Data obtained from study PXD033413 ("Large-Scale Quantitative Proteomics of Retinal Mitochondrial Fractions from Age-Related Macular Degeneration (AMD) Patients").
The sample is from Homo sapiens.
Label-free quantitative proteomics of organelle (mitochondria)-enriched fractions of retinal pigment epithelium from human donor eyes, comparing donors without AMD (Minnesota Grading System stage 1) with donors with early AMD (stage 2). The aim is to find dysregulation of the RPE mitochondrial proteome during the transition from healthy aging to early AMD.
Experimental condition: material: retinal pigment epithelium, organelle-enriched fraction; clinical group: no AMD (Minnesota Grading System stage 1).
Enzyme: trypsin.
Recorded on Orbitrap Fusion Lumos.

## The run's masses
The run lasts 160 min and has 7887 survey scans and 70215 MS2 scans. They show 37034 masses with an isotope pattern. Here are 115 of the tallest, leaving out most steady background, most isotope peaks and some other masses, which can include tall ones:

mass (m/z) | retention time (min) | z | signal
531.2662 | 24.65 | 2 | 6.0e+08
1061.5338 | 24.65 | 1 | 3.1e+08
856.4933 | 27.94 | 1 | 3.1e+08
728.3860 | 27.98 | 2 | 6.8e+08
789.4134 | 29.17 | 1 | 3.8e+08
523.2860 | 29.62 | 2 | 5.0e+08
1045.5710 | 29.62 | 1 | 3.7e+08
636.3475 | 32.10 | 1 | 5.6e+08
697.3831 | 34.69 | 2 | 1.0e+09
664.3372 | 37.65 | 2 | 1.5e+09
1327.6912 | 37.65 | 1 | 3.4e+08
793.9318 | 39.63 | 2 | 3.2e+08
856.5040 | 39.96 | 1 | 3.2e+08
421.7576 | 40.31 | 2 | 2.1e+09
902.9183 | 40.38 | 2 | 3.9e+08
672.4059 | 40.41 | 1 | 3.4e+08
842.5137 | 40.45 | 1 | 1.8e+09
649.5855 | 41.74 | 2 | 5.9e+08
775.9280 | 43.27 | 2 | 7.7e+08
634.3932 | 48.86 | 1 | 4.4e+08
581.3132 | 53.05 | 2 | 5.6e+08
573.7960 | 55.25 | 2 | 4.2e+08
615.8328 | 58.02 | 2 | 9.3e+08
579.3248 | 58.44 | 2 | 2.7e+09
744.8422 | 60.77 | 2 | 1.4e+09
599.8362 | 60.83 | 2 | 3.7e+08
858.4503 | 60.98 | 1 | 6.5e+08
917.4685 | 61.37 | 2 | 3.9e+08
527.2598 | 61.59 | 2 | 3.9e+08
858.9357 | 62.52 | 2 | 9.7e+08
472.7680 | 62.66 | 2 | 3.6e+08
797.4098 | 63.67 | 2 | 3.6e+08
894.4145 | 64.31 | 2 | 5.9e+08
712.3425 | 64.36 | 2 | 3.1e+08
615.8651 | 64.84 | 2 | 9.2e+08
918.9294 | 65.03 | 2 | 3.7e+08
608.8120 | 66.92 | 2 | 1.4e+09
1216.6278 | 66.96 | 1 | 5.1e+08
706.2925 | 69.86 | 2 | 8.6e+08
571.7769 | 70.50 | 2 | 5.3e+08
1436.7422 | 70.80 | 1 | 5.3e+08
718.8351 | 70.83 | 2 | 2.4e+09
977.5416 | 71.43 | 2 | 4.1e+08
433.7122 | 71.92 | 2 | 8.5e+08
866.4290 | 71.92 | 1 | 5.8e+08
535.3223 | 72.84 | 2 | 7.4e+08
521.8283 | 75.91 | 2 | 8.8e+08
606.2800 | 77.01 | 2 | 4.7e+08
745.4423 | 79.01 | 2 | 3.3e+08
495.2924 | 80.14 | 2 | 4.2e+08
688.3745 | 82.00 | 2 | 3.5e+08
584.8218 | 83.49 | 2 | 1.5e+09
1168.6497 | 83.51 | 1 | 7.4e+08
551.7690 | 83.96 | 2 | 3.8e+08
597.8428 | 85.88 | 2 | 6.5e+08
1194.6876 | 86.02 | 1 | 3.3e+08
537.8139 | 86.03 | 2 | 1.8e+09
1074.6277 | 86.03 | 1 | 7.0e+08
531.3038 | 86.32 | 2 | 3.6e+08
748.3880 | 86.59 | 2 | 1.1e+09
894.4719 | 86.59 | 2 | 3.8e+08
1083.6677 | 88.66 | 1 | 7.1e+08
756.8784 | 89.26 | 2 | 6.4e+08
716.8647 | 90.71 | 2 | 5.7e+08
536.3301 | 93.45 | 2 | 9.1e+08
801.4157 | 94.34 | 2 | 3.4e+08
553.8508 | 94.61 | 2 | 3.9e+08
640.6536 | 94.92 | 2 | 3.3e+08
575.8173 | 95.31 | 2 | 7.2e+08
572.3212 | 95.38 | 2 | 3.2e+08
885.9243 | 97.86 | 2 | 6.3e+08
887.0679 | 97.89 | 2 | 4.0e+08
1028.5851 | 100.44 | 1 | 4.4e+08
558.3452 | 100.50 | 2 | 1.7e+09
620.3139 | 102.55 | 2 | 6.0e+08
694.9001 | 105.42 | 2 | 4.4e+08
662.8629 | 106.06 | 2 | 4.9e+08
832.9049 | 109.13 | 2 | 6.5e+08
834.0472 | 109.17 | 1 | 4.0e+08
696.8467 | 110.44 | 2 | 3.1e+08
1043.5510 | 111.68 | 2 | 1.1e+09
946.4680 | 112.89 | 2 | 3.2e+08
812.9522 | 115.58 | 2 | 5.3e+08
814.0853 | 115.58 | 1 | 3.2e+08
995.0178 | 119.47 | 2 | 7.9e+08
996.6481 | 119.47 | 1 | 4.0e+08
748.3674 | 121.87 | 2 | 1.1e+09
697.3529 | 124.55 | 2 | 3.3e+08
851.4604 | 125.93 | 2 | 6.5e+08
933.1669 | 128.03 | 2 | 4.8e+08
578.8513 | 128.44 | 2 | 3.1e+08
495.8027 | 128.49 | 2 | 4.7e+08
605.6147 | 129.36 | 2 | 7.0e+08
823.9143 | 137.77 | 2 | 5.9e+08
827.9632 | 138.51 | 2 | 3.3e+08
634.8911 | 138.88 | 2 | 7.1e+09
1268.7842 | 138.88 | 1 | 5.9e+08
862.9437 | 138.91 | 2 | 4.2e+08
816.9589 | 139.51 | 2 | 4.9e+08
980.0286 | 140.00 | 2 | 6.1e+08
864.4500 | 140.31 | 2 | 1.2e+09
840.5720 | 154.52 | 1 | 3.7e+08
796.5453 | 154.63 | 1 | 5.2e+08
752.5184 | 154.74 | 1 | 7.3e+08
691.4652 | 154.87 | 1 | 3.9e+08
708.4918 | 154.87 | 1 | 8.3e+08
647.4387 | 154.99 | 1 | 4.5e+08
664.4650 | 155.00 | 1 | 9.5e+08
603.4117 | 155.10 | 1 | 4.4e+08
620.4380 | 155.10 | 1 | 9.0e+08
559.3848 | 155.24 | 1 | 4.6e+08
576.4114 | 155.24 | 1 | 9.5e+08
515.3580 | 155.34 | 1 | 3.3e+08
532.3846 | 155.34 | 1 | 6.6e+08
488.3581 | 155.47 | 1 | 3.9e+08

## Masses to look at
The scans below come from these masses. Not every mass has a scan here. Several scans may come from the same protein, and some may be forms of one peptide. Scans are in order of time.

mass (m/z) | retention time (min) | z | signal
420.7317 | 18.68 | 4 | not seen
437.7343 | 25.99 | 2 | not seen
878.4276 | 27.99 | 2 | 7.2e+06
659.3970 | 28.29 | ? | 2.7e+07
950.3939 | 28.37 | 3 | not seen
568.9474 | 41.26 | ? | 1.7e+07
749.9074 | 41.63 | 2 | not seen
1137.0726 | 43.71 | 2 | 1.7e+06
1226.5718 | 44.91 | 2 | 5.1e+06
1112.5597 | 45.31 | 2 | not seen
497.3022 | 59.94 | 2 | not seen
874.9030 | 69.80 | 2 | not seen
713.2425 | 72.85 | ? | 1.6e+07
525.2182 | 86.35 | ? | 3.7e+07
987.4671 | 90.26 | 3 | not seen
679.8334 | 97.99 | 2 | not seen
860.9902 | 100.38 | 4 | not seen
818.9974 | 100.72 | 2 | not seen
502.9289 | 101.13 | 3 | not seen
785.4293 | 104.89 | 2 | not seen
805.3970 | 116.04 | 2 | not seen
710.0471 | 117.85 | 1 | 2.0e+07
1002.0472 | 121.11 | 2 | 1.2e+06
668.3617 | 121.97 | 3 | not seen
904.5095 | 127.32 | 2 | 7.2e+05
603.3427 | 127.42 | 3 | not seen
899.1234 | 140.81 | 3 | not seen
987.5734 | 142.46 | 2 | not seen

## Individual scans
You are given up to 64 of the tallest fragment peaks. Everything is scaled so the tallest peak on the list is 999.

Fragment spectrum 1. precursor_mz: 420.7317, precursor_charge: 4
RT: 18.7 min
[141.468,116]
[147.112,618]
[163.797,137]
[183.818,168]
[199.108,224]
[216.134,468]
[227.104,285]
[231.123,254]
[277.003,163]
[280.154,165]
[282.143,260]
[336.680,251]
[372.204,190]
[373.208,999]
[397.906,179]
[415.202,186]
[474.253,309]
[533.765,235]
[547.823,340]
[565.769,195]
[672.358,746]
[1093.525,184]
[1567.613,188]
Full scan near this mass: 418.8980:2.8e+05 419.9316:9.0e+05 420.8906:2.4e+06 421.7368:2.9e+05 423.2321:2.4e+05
Fragment annotation:
147.112 → y_1
373.208 → y_3
474.253 → y_4
672.358 → y_6
336.680 → y_6^2+
199.108 → int. PT
216.134 → int. SK
227.104 → int. PE
Ranked matches:
1. LKHSQAQSKPTTPEK (90%)

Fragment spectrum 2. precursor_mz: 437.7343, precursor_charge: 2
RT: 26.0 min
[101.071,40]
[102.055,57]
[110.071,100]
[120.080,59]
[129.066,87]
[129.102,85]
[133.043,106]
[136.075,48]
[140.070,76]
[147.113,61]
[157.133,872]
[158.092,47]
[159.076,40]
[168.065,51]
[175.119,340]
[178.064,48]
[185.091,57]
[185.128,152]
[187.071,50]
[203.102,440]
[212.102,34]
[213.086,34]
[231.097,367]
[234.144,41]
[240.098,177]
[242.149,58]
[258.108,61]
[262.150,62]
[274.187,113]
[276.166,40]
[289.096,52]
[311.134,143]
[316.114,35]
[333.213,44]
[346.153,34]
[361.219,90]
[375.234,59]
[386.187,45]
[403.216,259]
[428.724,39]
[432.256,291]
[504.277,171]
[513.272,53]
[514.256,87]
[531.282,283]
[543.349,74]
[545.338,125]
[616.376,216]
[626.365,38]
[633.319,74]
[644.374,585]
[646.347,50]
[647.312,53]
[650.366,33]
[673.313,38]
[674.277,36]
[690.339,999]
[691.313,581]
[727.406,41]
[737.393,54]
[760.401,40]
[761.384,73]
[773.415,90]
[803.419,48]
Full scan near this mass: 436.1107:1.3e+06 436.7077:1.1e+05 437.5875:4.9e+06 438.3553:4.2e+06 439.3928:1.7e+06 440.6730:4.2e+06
Fragment annotation:
175.119 → y_1
276.166 → y_2
375.234 → y_3
504.277 → y_4
633.319 → y_5
690.339 → y_6
803.419 → y_7
185.128 → b_2
242.149 → b_3
158.092 → y_1-17
673.313 → y_6-17
157.133 → a_2
428.724 → p-18^2+
316.114 → int. GEE
102.055 → Imm-E
Ranked matches:
1. ALGEEVTR (99%)

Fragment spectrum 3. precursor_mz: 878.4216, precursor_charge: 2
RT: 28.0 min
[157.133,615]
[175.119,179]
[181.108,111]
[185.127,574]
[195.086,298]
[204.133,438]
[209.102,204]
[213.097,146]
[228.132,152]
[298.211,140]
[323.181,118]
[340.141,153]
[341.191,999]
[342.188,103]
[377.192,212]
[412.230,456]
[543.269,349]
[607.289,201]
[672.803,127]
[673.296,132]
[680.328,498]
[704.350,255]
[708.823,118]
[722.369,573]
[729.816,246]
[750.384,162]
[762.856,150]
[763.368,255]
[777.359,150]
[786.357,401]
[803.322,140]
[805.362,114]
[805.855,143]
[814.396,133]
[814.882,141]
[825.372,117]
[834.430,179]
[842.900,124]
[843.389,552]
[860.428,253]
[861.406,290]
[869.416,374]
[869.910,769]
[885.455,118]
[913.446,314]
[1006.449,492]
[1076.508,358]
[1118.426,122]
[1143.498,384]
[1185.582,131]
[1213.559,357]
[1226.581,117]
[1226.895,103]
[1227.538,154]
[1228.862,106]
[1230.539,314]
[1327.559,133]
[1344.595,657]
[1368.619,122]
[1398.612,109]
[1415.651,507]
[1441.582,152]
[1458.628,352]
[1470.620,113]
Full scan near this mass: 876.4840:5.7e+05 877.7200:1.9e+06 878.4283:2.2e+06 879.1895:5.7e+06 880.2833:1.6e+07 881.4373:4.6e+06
Fragment annotation:
204.133 → y_2
341.191 → y_3
412.230 → y_4
543.269 → y_5
680.328 → y_6
843.389 → y_7
1006.449 → y_8
1143.498 → y_9
1230.539 → y_10
1458.628 → y_12
729.816 → y_12^2+
786.357 → y_13^2+
842.900 → y_14^2+
185.127 → b_2
298.211 → b_3
750.384 → b_7
913.446 → b_8
1076.508 → b_9
1213.559 → b_10
607.289 → b_10^2+
1344.595 → b_11
672.803 → b_11^2+
1415.651 → b_12
805.362 → b_14^2+
323.181 → y_3-18
1327.559 → y_11-17
1441.582 → y_12-17
777.359 → y_13-18^2+
1398.612 → b_12-17
157.133 → a_2
885.455 → a_8
869.416 → p-18^2+
869.910 → p-17^2+
181.108 → int. AH-28
195.086 → int. HG
209.102 → int. AH
228.132 → int. LN
340.141 → int. HMA
Ranked matches:
1. ALLNNSHYYHMAHGK (99%)

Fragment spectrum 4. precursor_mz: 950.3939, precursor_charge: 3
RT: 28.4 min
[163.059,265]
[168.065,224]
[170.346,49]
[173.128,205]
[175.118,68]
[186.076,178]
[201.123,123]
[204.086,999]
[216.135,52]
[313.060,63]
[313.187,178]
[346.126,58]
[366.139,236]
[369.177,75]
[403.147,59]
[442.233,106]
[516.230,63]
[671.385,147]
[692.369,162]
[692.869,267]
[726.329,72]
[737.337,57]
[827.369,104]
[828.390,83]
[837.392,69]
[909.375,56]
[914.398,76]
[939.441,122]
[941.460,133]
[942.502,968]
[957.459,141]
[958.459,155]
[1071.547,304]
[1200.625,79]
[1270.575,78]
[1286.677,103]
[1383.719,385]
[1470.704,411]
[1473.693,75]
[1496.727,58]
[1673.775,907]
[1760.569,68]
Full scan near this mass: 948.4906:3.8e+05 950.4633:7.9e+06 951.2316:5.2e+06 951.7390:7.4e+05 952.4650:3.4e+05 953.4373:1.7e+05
Fragment annotation:
726.329 → y_6
827.369 → y_7
914.398 → y_8
1270.575 → y_11
201.123 → b_2
173.128 → a_2
168.065 → HexNAc-2H2O
186.076 → HexNAc-H2O
204.086 → HexNAc
366.139 → HexHexNAc
837.392 → Y1^2+
1470.704 → Y0
1673.775 → Y1
Ranked matches:
1. TVLEN[Glycan:HexNAc2Hex6]STSYEEAK (90%)

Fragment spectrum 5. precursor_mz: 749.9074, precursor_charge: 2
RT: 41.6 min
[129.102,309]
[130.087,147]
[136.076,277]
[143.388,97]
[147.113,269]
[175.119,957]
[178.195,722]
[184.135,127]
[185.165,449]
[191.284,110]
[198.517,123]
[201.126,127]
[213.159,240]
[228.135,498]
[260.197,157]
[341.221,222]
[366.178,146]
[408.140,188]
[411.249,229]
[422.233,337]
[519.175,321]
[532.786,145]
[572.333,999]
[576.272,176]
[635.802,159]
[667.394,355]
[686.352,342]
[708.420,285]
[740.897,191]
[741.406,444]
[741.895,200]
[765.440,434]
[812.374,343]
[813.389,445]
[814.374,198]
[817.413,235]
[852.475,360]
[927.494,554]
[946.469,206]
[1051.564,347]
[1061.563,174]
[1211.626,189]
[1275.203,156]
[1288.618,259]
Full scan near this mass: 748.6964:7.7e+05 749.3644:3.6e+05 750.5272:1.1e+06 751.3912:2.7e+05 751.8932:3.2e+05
Fragment annotation:
175.119 → y_1
572.333 → y_4
422.233 → y_6^2+
228.135 → b_2
341.221 → b_3
927.494 → b_8
532.786 → b_9^2+
1211.626 → b_10
740.897 → p-18^2+
741.406 → p-17^2+
Ranked matches:
1. VQLVTDRDHFIR (99%)

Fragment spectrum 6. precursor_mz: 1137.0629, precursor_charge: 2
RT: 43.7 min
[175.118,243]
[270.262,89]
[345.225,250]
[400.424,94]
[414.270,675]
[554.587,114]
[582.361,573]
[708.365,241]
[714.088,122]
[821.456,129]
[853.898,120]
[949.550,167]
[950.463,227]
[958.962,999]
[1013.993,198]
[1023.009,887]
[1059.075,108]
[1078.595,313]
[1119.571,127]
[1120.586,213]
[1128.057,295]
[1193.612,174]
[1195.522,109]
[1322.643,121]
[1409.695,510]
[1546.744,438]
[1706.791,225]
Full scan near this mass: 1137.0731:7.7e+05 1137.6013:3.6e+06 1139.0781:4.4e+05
Fragment annotation:
175.118 → y_1
345.225 → y_3
708.365 → y_6
821.456 → y_7
949.550 → y_8
1078.595 → y_9
1193.612 → y_10
1322.643 → y_11
1409.695 → y_12
1546.744 → y_13
1706.791 → y_14
853.898 → y_14^2+
958.962 → y_16^2+
1023.009 → y_17^2+
1195.522 → b_10
950.463 → y_16-17^2+
1013.993 → y_17-18^2+
1128.057 → p-18^2+
Ranked matches:
1. IDKPLC[Carbamidomethyl]HSEDEKLSFEAVR (99%)

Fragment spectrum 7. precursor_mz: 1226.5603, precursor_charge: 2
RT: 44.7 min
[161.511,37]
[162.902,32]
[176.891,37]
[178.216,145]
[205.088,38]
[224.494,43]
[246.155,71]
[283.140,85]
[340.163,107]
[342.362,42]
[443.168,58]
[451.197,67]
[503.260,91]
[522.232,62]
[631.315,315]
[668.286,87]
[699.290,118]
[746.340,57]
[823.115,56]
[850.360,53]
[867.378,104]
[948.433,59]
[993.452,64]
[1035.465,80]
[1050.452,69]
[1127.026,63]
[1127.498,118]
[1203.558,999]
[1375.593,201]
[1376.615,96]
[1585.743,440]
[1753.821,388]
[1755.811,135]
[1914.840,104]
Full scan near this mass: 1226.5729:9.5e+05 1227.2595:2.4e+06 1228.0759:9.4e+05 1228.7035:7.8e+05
Fragment annotation:
246.155 → y_2
503.260 → y_4
631.315 → y_6
746.340 → y_7
948.433 → y_9
1035.465 → y_10
1203.558 → y_12
1375.593 → y_14
1585.743 → y_16
1753.821 → y_18
1127.026 → y_23^2+
699.290 → b_7
867.378 → b_9
522.232 → b_6-17
850.360 → b_9-17
283.140 → int. QGP
340.163 → int. QGPG
443.168 → int. PGQC[Carbamidomethyl]
Ranked matches:
1. AQGPGQC[Carbamidomethyl]PAPLGDPASTTDGAQEAR (90%)

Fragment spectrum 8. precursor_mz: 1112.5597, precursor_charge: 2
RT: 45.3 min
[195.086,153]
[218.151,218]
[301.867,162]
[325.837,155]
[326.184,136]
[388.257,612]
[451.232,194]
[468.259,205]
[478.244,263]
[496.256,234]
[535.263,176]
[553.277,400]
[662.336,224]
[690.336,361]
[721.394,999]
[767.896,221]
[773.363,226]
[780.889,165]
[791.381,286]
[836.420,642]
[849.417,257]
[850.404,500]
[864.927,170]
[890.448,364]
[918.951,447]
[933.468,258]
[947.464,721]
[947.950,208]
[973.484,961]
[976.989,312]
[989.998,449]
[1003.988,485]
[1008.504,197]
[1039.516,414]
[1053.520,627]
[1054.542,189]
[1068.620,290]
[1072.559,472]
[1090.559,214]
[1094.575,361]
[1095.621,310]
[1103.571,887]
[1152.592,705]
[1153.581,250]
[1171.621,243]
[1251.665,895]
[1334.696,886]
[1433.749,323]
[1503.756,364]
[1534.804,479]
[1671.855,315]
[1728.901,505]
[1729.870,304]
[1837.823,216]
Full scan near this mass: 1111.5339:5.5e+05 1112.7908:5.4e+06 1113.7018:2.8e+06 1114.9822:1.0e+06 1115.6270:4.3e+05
Fragment annotation:
218.151 → y_2
388.257 → y_4
721.394 → y_7
836.420 → y_8
973.484 → y_9
1072.559 → y_10
1171.621 → y_11
1334.696 → y_12
1433.749 → y_13
1534.804 → y_14
767.896 → y_14^2+
1671.855 → y_15
1728.901 → y_16
864.927 → y_16^2+
933.468 → y_17^2+
976.989 → y_18^2+
496.256 → b_5
553.277 → b_6
690.336 → b_7
791.381 → b_8
890.448 → b_9
1053.520 → b_10
1152.592 → b_11
1251.665 → b_12
1503.756 → b_14
780.889 → b_15^2+
918.951 → b_17^2+
947.464 → b_18^2+
1003.988 → b_19^2+
1039.516 → b_20^2+
1054.542 → y_10-18
1153.581 → y_11-18
478.244 → b_5-18
535.263 → b_6-18
773.363 → b_8-18
468.259 → a_5
1103.571 → p-18^2+
451.232 → int. VVHD
Ranked matches:
1. TGISHGHTVYVVHDGFEGLAK (99%)

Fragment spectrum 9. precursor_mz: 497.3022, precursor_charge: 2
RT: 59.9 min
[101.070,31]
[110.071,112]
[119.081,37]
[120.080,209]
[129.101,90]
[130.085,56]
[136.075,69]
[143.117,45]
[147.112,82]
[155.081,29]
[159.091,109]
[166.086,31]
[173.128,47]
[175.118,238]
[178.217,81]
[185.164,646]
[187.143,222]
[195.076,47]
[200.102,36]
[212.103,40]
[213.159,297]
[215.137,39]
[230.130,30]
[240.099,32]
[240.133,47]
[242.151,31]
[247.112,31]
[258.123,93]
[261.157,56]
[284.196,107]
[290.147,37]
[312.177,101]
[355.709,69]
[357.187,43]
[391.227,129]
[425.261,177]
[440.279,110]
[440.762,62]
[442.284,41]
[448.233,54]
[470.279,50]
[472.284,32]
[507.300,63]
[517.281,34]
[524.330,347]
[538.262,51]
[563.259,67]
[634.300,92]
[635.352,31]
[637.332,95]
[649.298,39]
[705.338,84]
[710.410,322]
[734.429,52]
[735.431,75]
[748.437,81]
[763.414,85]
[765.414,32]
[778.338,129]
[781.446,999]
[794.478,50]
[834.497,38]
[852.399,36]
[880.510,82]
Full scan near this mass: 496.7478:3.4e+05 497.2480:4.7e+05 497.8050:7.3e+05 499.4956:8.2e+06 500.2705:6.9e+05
Fragment annotation:
175.118 → y_1
312.177 → y_2
425.261 → y_3
524.330 → y_4
710.410 → y_5
355.709 → y_5^2+
781.446 → y_6
391.227 → y_6^2+
880.510 → y_7
440.762 → y_7^2+
213.159 → b_2
284.196 → b_3
470.279 → b_4
507.300 → y_4-17
185.164 → a_2
442.284 → a_4
230.130 → int. AW-28
258.123 → int. AW
110.071 → Imm-H
159.091 → Imm-W
Ranked matches:
1. LVAWVLHR (99%)

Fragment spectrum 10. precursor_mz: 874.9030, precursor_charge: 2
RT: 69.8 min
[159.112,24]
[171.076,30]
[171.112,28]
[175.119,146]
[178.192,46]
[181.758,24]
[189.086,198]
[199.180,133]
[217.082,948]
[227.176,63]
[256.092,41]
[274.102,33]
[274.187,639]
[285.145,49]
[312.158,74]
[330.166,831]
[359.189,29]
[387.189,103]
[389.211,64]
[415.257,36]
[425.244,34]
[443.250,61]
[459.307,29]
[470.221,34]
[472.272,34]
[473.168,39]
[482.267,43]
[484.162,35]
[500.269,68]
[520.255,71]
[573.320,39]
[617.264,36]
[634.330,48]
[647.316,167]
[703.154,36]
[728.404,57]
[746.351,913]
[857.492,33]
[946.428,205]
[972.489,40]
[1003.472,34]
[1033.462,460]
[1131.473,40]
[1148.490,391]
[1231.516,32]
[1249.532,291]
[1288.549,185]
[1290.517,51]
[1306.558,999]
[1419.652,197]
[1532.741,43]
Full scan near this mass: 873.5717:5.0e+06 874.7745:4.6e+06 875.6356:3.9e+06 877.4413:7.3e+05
Fragment annotation:
175.119 → y_1
274.187 → y_2
389.211 → y_3
520.255 → y_4
746.351 → y_6
946.428 → y_8
1033.462 → y_9
1148.490 → y_10
1249.532 → y_11
1306.558 → y_12
1419.652 → y_13
1532.741 → y_14
217.082 → b_2
330.166 → b_3
443.250 → b_4
500.269 → b_5
1131.473 → y_10-17
1231.516 → y_11-18
1288.549 → y_12-18
312.158 → b_3-18
425.244 → b_4-18
189.086 → a_2
415.257 → a_4
171.112 → int. LG
199.180 → int. LL-28
227.176 → int. LL
256.092 → int. GTD-18
274.102 → int. GTD
387.189 → int. LGTD
473.168 → int. PEMD
Ranked matches:
1. SELLGTDSAEPEMDVR (99%)

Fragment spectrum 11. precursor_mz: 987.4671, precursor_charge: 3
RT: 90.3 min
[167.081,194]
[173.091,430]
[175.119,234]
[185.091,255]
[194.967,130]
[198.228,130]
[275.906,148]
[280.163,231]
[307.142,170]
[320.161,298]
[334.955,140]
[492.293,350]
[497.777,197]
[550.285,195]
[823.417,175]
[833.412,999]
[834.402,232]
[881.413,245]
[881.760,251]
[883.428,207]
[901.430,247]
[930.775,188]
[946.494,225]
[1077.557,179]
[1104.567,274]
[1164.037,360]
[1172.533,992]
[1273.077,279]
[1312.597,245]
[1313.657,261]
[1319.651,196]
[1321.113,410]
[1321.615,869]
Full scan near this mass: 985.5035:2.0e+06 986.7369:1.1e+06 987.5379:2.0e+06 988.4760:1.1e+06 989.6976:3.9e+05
Fragment annotation:
175.119 → y_1
492.293 → y_4
833.412 → y_7
946.494 → y_8
1104.567 → y_10
1319.651 → y_12
1172.533 → y_21^2+
1321.113 → y_24^2+
173.091 → b_2
320.161 → b_3
823.417 → y_15-18^2+
1164.037 → y_21-17^2+
1312.597 → y_24-17^2+
167.081 → int. PS-18
185.091 → int. PS
1321.615 → y_24^2+ isotope
Ranked matches:
1. TAFPSLPDTDDHKTDNTGTLPEDVAFR (90%)

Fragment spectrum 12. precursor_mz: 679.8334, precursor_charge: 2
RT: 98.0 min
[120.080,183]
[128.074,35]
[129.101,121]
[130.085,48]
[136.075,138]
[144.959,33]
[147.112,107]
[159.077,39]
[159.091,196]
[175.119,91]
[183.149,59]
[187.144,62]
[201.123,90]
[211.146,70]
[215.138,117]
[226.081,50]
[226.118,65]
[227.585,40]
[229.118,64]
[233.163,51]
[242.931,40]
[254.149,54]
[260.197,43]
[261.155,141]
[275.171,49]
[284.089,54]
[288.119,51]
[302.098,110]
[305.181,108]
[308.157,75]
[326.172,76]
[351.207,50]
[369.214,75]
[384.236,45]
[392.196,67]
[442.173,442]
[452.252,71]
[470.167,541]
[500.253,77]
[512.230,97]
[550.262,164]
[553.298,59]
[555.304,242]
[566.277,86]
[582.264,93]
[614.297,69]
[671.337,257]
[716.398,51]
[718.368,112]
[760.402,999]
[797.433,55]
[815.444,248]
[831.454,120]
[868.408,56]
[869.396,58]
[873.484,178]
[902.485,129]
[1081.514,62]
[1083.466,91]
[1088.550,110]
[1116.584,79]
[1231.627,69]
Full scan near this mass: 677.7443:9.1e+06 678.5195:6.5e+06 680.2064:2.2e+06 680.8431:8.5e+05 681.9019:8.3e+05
Fragment annotation:
147.112 → y_1
275.171 → y_2
716.398 → y_6
326.172 → b_3
512.230 → b_5
129.101 → y_1-18
130.085 → y_1-17
308.157 → b_3-18
Ranked matches:
1. [Gln->pyro-Glu]-QLTADMQALEQK (90%)

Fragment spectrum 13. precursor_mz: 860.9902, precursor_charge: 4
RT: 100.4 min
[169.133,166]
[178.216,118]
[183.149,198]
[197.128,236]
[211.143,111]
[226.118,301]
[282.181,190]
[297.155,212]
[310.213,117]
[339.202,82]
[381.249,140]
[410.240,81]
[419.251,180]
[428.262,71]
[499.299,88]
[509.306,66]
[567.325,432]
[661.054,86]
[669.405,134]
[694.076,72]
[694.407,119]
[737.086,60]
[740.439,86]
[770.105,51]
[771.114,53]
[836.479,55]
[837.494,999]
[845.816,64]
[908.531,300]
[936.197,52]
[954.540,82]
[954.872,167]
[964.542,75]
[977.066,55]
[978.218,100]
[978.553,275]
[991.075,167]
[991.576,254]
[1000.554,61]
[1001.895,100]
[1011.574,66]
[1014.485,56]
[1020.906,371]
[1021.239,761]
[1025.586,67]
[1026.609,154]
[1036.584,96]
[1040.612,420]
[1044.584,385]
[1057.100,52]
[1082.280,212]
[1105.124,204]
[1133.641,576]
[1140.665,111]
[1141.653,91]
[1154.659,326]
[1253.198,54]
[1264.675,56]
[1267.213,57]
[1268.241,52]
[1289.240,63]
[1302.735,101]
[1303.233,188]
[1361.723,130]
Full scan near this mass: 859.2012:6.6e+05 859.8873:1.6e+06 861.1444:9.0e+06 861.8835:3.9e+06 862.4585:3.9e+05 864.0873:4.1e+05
Fragment annotation: nothing assigned
Ranked matches: no reliable match

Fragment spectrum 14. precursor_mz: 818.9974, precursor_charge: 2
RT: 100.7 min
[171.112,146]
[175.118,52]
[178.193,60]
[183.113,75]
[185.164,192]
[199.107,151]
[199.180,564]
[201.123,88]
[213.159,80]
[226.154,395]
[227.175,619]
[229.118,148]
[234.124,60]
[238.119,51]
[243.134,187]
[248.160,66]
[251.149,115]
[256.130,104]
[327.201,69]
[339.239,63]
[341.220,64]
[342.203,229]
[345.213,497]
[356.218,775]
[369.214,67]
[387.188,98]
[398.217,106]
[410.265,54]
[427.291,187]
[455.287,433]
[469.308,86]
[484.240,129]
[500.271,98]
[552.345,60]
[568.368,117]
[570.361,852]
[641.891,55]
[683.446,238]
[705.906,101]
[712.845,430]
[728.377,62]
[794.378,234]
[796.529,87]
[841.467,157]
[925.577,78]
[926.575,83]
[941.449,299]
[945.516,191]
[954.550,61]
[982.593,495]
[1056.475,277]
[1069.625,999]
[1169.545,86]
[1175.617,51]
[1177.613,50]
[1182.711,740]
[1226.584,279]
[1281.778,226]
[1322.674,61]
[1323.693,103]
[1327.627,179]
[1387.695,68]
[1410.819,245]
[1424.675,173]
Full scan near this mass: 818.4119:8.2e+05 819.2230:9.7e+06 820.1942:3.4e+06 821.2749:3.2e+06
Fragment annotation:
248.160 → y_2
345.213 → y_3
570.361 → y_5
683.446 → y_6
796.529 → y_7
925.577 → y_8
982.593 → y_9
1069.625 → y_10
1182.711 → y_11
1281.778 → y_12
1410.819 → y_13
227.175 → b_2
356.218 → b_3
455.287 → b_4
568.368 → b_5
841.467 → b_8
954.550 → b_9
327.201 → y_3-18
552.345 → y_5-18
199.180 → a_2
427.291 → a_4
171.112 → int. PT-28
183.113 → int. LS-18
185.164 → int. VL-28
199.107 → int. PT
201.123 → int. LS
213.159 → int. VL
226.154 → int. PK
229.118 → int. EV
243.134 → int. LE
339.239 → int. LPK
342.203 → int. LEV
387.188 → int. LSGE
926.575 → y_8 isotope
Ranked matches:
1. LLEVLSGEILPKPTK (99%)

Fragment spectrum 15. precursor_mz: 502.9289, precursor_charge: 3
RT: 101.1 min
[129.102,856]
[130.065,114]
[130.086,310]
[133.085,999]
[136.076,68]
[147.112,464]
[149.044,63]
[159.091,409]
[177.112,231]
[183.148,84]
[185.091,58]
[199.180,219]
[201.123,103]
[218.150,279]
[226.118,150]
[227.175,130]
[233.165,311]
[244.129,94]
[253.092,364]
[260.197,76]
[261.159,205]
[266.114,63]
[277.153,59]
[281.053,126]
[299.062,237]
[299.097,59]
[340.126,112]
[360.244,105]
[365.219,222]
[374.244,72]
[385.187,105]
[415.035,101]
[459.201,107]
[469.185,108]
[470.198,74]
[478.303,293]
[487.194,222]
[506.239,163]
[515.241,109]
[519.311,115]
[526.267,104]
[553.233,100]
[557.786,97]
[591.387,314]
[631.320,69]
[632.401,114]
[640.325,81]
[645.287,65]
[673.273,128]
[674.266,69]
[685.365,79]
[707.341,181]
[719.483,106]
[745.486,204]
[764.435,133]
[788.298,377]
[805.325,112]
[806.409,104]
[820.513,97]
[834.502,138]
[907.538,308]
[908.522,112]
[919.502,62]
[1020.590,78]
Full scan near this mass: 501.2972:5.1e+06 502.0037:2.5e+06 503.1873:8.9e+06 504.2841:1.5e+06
Fragment annotation:
147.112 → y_1
218.150 → y_2
365.219 → y_3
478.303 → y_4
591.387 → y_5
719.483 → y_6
360.244 → y_6^2+
834.502 → y_7
1020.590 → y_8
685.365 → y_11^2+
253.092 → b_2
340.126 → b_3
487.194 → b_4
673.273 → b_5
788.298 → b_6
515.241 → b_8^2+
129.102 → y_1-18
130.086 → y_1-17
201.123 → y_2-17
469.185 → b_4-18
506.239 → b_8-18^2+
459.201 → a_4
374.244 → int. LIF
159.091 → Imm-W
Ranked matches:
1. HDSFWDKLIFAK (99%)

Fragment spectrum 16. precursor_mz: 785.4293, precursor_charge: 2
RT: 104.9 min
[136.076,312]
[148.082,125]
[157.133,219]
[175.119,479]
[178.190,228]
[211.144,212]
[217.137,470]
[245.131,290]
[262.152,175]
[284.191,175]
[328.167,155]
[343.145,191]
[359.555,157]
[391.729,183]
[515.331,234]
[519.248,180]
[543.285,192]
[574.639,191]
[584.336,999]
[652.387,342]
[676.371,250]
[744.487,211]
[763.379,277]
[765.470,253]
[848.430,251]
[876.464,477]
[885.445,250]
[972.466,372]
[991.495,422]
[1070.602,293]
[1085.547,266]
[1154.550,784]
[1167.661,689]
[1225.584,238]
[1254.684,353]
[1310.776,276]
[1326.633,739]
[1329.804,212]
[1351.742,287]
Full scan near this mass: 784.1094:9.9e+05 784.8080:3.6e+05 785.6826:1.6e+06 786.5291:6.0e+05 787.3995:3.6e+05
Fragment annotation:
175.119 → y_1
515.331 → y_5
652.387 → y_6
765.470 → y_7
1070.602 → y_10
1167.661 → y_11
584.336 → y_11^2+
1254.684 → y_12
1351.742 → y_13
676.371 → y_13^2+
Ranked matches:
1. FAPSPTGFLHLGGLR (99%)
Probable second peptide in the scan: MLTAYDLMIQESR, charge 2, m/z 785.88; its peaks: b_2 245.131, y_2 262.152, y_4 519.248, y_6 763.379, y_9 1154.550, y_10 1225.584, y_11 1326.633

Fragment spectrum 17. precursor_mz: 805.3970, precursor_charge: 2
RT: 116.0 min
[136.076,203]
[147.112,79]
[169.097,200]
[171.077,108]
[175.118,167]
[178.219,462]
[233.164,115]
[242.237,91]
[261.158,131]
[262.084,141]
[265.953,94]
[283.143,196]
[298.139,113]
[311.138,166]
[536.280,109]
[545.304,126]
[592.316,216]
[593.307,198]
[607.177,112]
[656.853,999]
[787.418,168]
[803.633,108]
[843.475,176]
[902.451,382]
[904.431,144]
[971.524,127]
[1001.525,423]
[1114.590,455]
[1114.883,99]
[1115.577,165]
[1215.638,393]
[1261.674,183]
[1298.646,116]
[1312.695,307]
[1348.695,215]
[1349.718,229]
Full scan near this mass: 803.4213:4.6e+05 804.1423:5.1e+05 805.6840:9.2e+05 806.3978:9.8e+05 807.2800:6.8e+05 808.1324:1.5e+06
Fragment annotation:
175.118 → y_1
545.304 → y_5
787.418 → y_7
902.451 → y_8
1001.525 → y_9
1114.590 → y_10
1261.674 → y_11
1348.695 → y_12
262.084 → b_2
Ranked matches:
1. C[Carbamidomethyl]TSFLVDELGVVDR (99%)

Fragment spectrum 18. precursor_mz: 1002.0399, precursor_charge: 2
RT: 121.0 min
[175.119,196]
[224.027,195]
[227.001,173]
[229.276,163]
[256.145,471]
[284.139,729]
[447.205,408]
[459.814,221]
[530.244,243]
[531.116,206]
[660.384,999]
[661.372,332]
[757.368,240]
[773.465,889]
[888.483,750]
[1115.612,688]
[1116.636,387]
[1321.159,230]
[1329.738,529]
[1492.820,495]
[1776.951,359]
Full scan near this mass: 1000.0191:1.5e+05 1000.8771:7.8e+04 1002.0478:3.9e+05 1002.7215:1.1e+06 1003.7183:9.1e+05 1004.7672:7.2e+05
Fragment annotation:
175.119 → y_1
660.384 → y_5
773.465 → y_6
888.483 → y_7
1115.612 → y_9
1329.738 → y_11
1492.820 → y_12
757.368 → b_7-18
256.145 → int. PW-28
284.139 → int. PW
447.205 → int. PWY
Ranked matches:
1. GAVPWYTINLDLPPYKR (90%)

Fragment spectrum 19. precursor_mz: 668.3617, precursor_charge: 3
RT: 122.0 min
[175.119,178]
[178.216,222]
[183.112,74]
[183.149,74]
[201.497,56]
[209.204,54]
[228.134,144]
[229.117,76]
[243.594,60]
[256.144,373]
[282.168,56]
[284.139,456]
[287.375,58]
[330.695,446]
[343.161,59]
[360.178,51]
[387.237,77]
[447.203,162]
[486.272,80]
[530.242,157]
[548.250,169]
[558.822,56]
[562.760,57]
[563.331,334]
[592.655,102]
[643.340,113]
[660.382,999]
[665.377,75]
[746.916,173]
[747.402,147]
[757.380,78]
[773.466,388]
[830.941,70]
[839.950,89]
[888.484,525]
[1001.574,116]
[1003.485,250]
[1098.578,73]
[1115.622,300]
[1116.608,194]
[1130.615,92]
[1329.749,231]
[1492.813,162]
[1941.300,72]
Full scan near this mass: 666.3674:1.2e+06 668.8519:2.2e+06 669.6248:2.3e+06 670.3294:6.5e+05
Same neutral mass as scan 18, at another charge. Recurring here: that scan's y_1, y_5, y_6, y_7, y_9, y_11 and y_12.
Fragment annotation:
175.119 → y_1
563.331 → y_4
282.168 → y_4^2+
660.382 → y_5
330.695 → y_5^2+
773.466 → y_6
387.237 → y_6^2+
888.484 → y_7
1001.574 → y_8
1115.622 → y_9
1329.749 → y_11
665.377 → y_11^2+
1492.813 → y_12
746.916 → y_12^2+
839.950 → y_13^2+
592.655 → y_14^3+
228.134 → b_3
830.941 → y_13-18^2+
229.117 → int. LD
256.144 → int. PW-28
284.139 → int. PW
343.161 → int. NLD
447.203 → int. PWY
486.272 → int. PPYK
548.250 → int. PWYT
Ranked matches:
1. GAVPWYTINLDLPPYKR (99%)

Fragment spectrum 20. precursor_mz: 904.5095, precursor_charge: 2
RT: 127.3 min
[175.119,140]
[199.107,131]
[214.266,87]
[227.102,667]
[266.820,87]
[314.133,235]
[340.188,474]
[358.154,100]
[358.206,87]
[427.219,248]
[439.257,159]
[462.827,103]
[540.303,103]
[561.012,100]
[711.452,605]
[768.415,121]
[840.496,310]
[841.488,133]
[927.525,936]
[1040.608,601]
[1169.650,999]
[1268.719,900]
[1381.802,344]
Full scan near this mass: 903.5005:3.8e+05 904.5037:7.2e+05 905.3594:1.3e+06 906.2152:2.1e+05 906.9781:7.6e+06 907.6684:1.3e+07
Fragment annotation:
175.119 → y_1
711.452 → y_6
840.496 → y_7
927.525 → y_8
1040.608 → y_9
1169.650 → y_10
1268.719 → y_11
1381.802 → y_12
427.219 → b_4
540.303 → b_5
768.415 → b_7
199.107 → int. PE-28
227.102 → int. PE
314.133 → int. SPE
340.188 → int. PEI
439.257 → int. PEIV
Ranked matches:
1. LSPEIVELSEPLQVVR (99%)

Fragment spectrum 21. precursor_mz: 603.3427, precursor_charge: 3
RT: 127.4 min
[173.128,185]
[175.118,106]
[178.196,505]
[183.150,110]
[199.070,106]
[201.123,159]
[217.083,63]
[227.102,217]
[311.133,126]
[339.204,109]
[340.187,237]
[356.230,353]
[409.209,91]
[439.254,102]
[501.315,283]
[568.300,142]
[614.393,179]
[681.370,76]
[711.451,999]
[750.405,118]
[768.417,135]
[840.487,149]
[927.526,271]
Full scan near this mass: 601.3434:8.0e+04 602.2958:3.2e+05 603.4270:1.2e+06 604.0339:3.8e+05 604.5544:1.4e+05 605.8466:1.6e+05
The same neutral mass as scan 20, at another charge and at about the same time. Recurring here: that scan's b_7, y_1, y_6, y_7 and y_8.
Fragment annotation:
175.118 → y_1
501.315 → y_4
614.393 → y_5
711.451 → y_6
356.230 → y_6^2+
840.487 → y_7
927.526 → y_8
201.123 → b_2
768.417 → b_7
409.209 → b_4-18
750.405 → b_7-18
173.128 → a_2
199.070 → int. SE-18
217.083 → int. SE
227.102 → int. PE
339.204 → int. PLQ
340.187 → int. PEI
439.254 → int. PEIV
568.300 → int. PEIVE
Ranked matches:
1. LSPEIVELSEPLQVVR (99%)

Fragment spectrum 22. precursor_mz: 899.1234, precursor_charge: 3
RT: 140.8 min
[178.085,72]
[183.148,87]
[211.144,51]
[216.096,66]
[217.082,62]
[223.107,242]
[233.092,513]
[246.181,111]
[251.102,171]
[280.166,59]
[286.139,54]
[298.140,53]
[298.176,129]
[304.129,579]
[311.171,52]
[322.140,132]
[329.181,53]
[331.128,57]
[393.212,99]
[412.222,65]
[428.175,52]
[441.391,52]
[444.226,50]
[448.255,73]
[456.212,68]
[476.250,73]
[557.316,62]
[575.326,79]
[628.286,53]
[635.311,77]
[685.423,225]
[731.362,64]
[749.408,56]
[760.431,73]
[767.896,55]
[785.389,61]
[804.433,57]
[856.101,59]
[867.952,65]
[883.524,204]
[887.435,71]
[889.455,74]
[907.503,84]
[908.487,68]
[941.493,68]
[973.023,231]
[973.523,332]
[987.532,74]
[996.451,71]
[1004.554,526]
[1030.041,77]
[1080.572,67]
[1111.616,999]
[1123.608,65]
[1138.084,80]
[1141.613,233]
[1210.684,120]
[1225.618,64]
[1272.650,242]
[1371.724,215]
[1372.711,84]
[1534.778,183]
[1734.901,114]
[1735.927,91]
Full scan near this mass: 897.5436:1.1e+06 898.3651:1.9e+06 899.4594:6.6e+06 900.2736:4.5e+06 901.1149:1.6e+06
Fragment annotation:
246.181 → y_2
760.431 → y_6
907.503 → y_7
1004.554 → y_8
1141.613 → y_9
1272.650 → y_10
1371.724 → y_11
1534.778 → y_12
767.896 → y_12^2+
1734.901 → y_14
867.952 → y_14^2+
973.023 → y_16^2+
1030.041 → y_17^2+
1080.572 → y_18^2+
1138.084 → y_19^2+
251.102 → b_2
322.140 → b_3
987.532 → y_8-17
1123.608 → y_9-18
233.092 → b_2-18
304.129 → b_3-18
223.107 → a_2
183.148 → int. PL-28
211.144 → int. PL
216.096 → int. TN
217.082 → int. DT
280.166 → int. PLS-18
286.139 → int. AVD
298.176 → int. PLS
428.175 → int. DTNP
973.523 → y_16^2+ isotope
Ranked matches:
1. YSAVDTNPLSLYVMHPFWNTIVK (99%)
Probable second peptide in the scan: GISAFLVPMPTPGLTLGK, charge 2, m/z 900.01; its peaks: b_4 329.181, b_5 476.250, y_7 685.423, y_9 883.524, y_11 1111.616, y_12 1210.684

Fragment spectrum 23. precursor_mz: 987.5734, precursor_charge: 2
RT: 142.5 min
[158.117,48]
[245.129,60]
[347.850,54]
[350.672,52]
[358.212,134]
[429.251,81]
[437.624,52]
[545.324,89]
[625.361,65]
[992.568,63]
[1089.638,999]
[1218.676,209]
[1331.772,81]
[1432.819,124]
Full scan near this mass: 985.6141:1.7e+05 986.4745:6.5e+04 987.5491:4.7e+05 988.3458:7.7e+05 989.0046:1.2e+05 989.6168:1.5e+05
Fragment annotation:
1089.638 → y_11
545.324 → y_11^2+
1218.676 → y_12
1331.772 → y_13
1432.819 → y_14
429.251 → b_4
625.361 → b_6-18
245.129 → int. PF
358.212 → int. PFL
Ranked matches:
1. APFLLTLEPPGPLPLVSGR (90%)

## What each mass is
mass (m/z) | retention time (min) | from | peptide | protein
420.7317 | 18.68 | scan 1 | LKHSQAQSKPTTPEK | ARFGEF2
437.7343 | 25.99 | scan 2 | ALGEEVTR | SPTBN2
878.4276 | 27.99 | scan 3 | ALLNNSHYYHMAHGK | DLD
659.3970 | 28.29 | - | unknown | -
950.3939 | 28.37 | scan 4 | TVLEN[Glycan:HexNAc2Hex6]STSYEEAK | ASAH1
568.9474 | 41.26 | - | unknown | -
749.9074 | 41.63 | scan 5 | VQLVTDRDHFIR | P4HTM
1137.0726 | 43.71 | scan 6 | IDKPLC[Carbamidomethyl]HSEDEKLSFEAVR | STIM1
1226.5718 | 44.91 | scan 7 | AQGPGQC[Carbamidomethyl]PAPLGDPASTTDGAQEAR | IFITM10
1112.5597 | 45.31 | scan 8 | TGISHGHTVYVVHDGFEGLAK | PFKL
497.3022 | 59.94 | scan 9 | LVAWVLHR | CNGB1
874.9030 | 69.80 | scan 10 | SELLGTDSAEPEMDVR | USE1
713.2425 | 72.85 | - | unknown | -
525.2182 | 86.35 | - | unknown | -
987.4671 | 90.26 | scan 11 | TAFPSLPDTDDHKTDNTGTLPEDVAFR | NUDT19
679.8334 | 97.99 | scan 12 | [Gln->pyro-Glu]-QLTADMQALEQK | KANK1
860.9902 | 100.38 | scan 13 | unknown | -
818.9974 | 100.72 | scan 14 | LLEVLSGEILPKPTK | SPTBN2
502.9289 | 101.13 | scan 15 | HDSFWDKLIFAK | ACSL5
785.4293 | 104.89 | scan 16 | FAPSPTGFLHLGGLR | EARS2
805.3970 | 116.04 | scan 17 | C[Carbamidomethyl]TSFLVDELGVVDR | MFN2
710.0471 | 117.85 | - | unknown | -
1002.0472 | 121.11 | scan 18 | GAVPWYTINLDLPPYKR | ASAH1
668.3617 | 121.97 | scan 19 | GAVPWYTINLDLPPYKR | ASAH1
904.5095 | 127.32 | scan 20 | LSPEIVELSEPLQVVR | P4HTM
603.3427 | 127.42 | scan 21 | LSPEIVELSEPLQVVR | P4HTM
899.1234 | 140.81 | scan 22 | YSAVDTNPLSLYVMHPFWNTIVK | SELENOI
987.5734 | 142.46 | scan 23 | APFLLTLEPPGPLPLVSGR | SZT2

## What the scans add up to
- Scans 2 and 14: 2 peptides of Spectrin beta chain, non-erythrocytic 2 (SPTBN2, O15020). These scans cover residues 94-108 and 1126-1133 of its 2390 residues.
- Scans 4, 18 and 19: 2 peptides of Acid ceramidase (ASAH1, Q13510). These scans cover residues 45-61 and 255-267 of its 395 residues.
- Scans 5, 20 and 21: 2 peptides of Transmembrane prolyl 4-hydroxylase (P4HTM, Q9NXG6). These scans cover residues 125-136 and 303-318 of its 502 residues.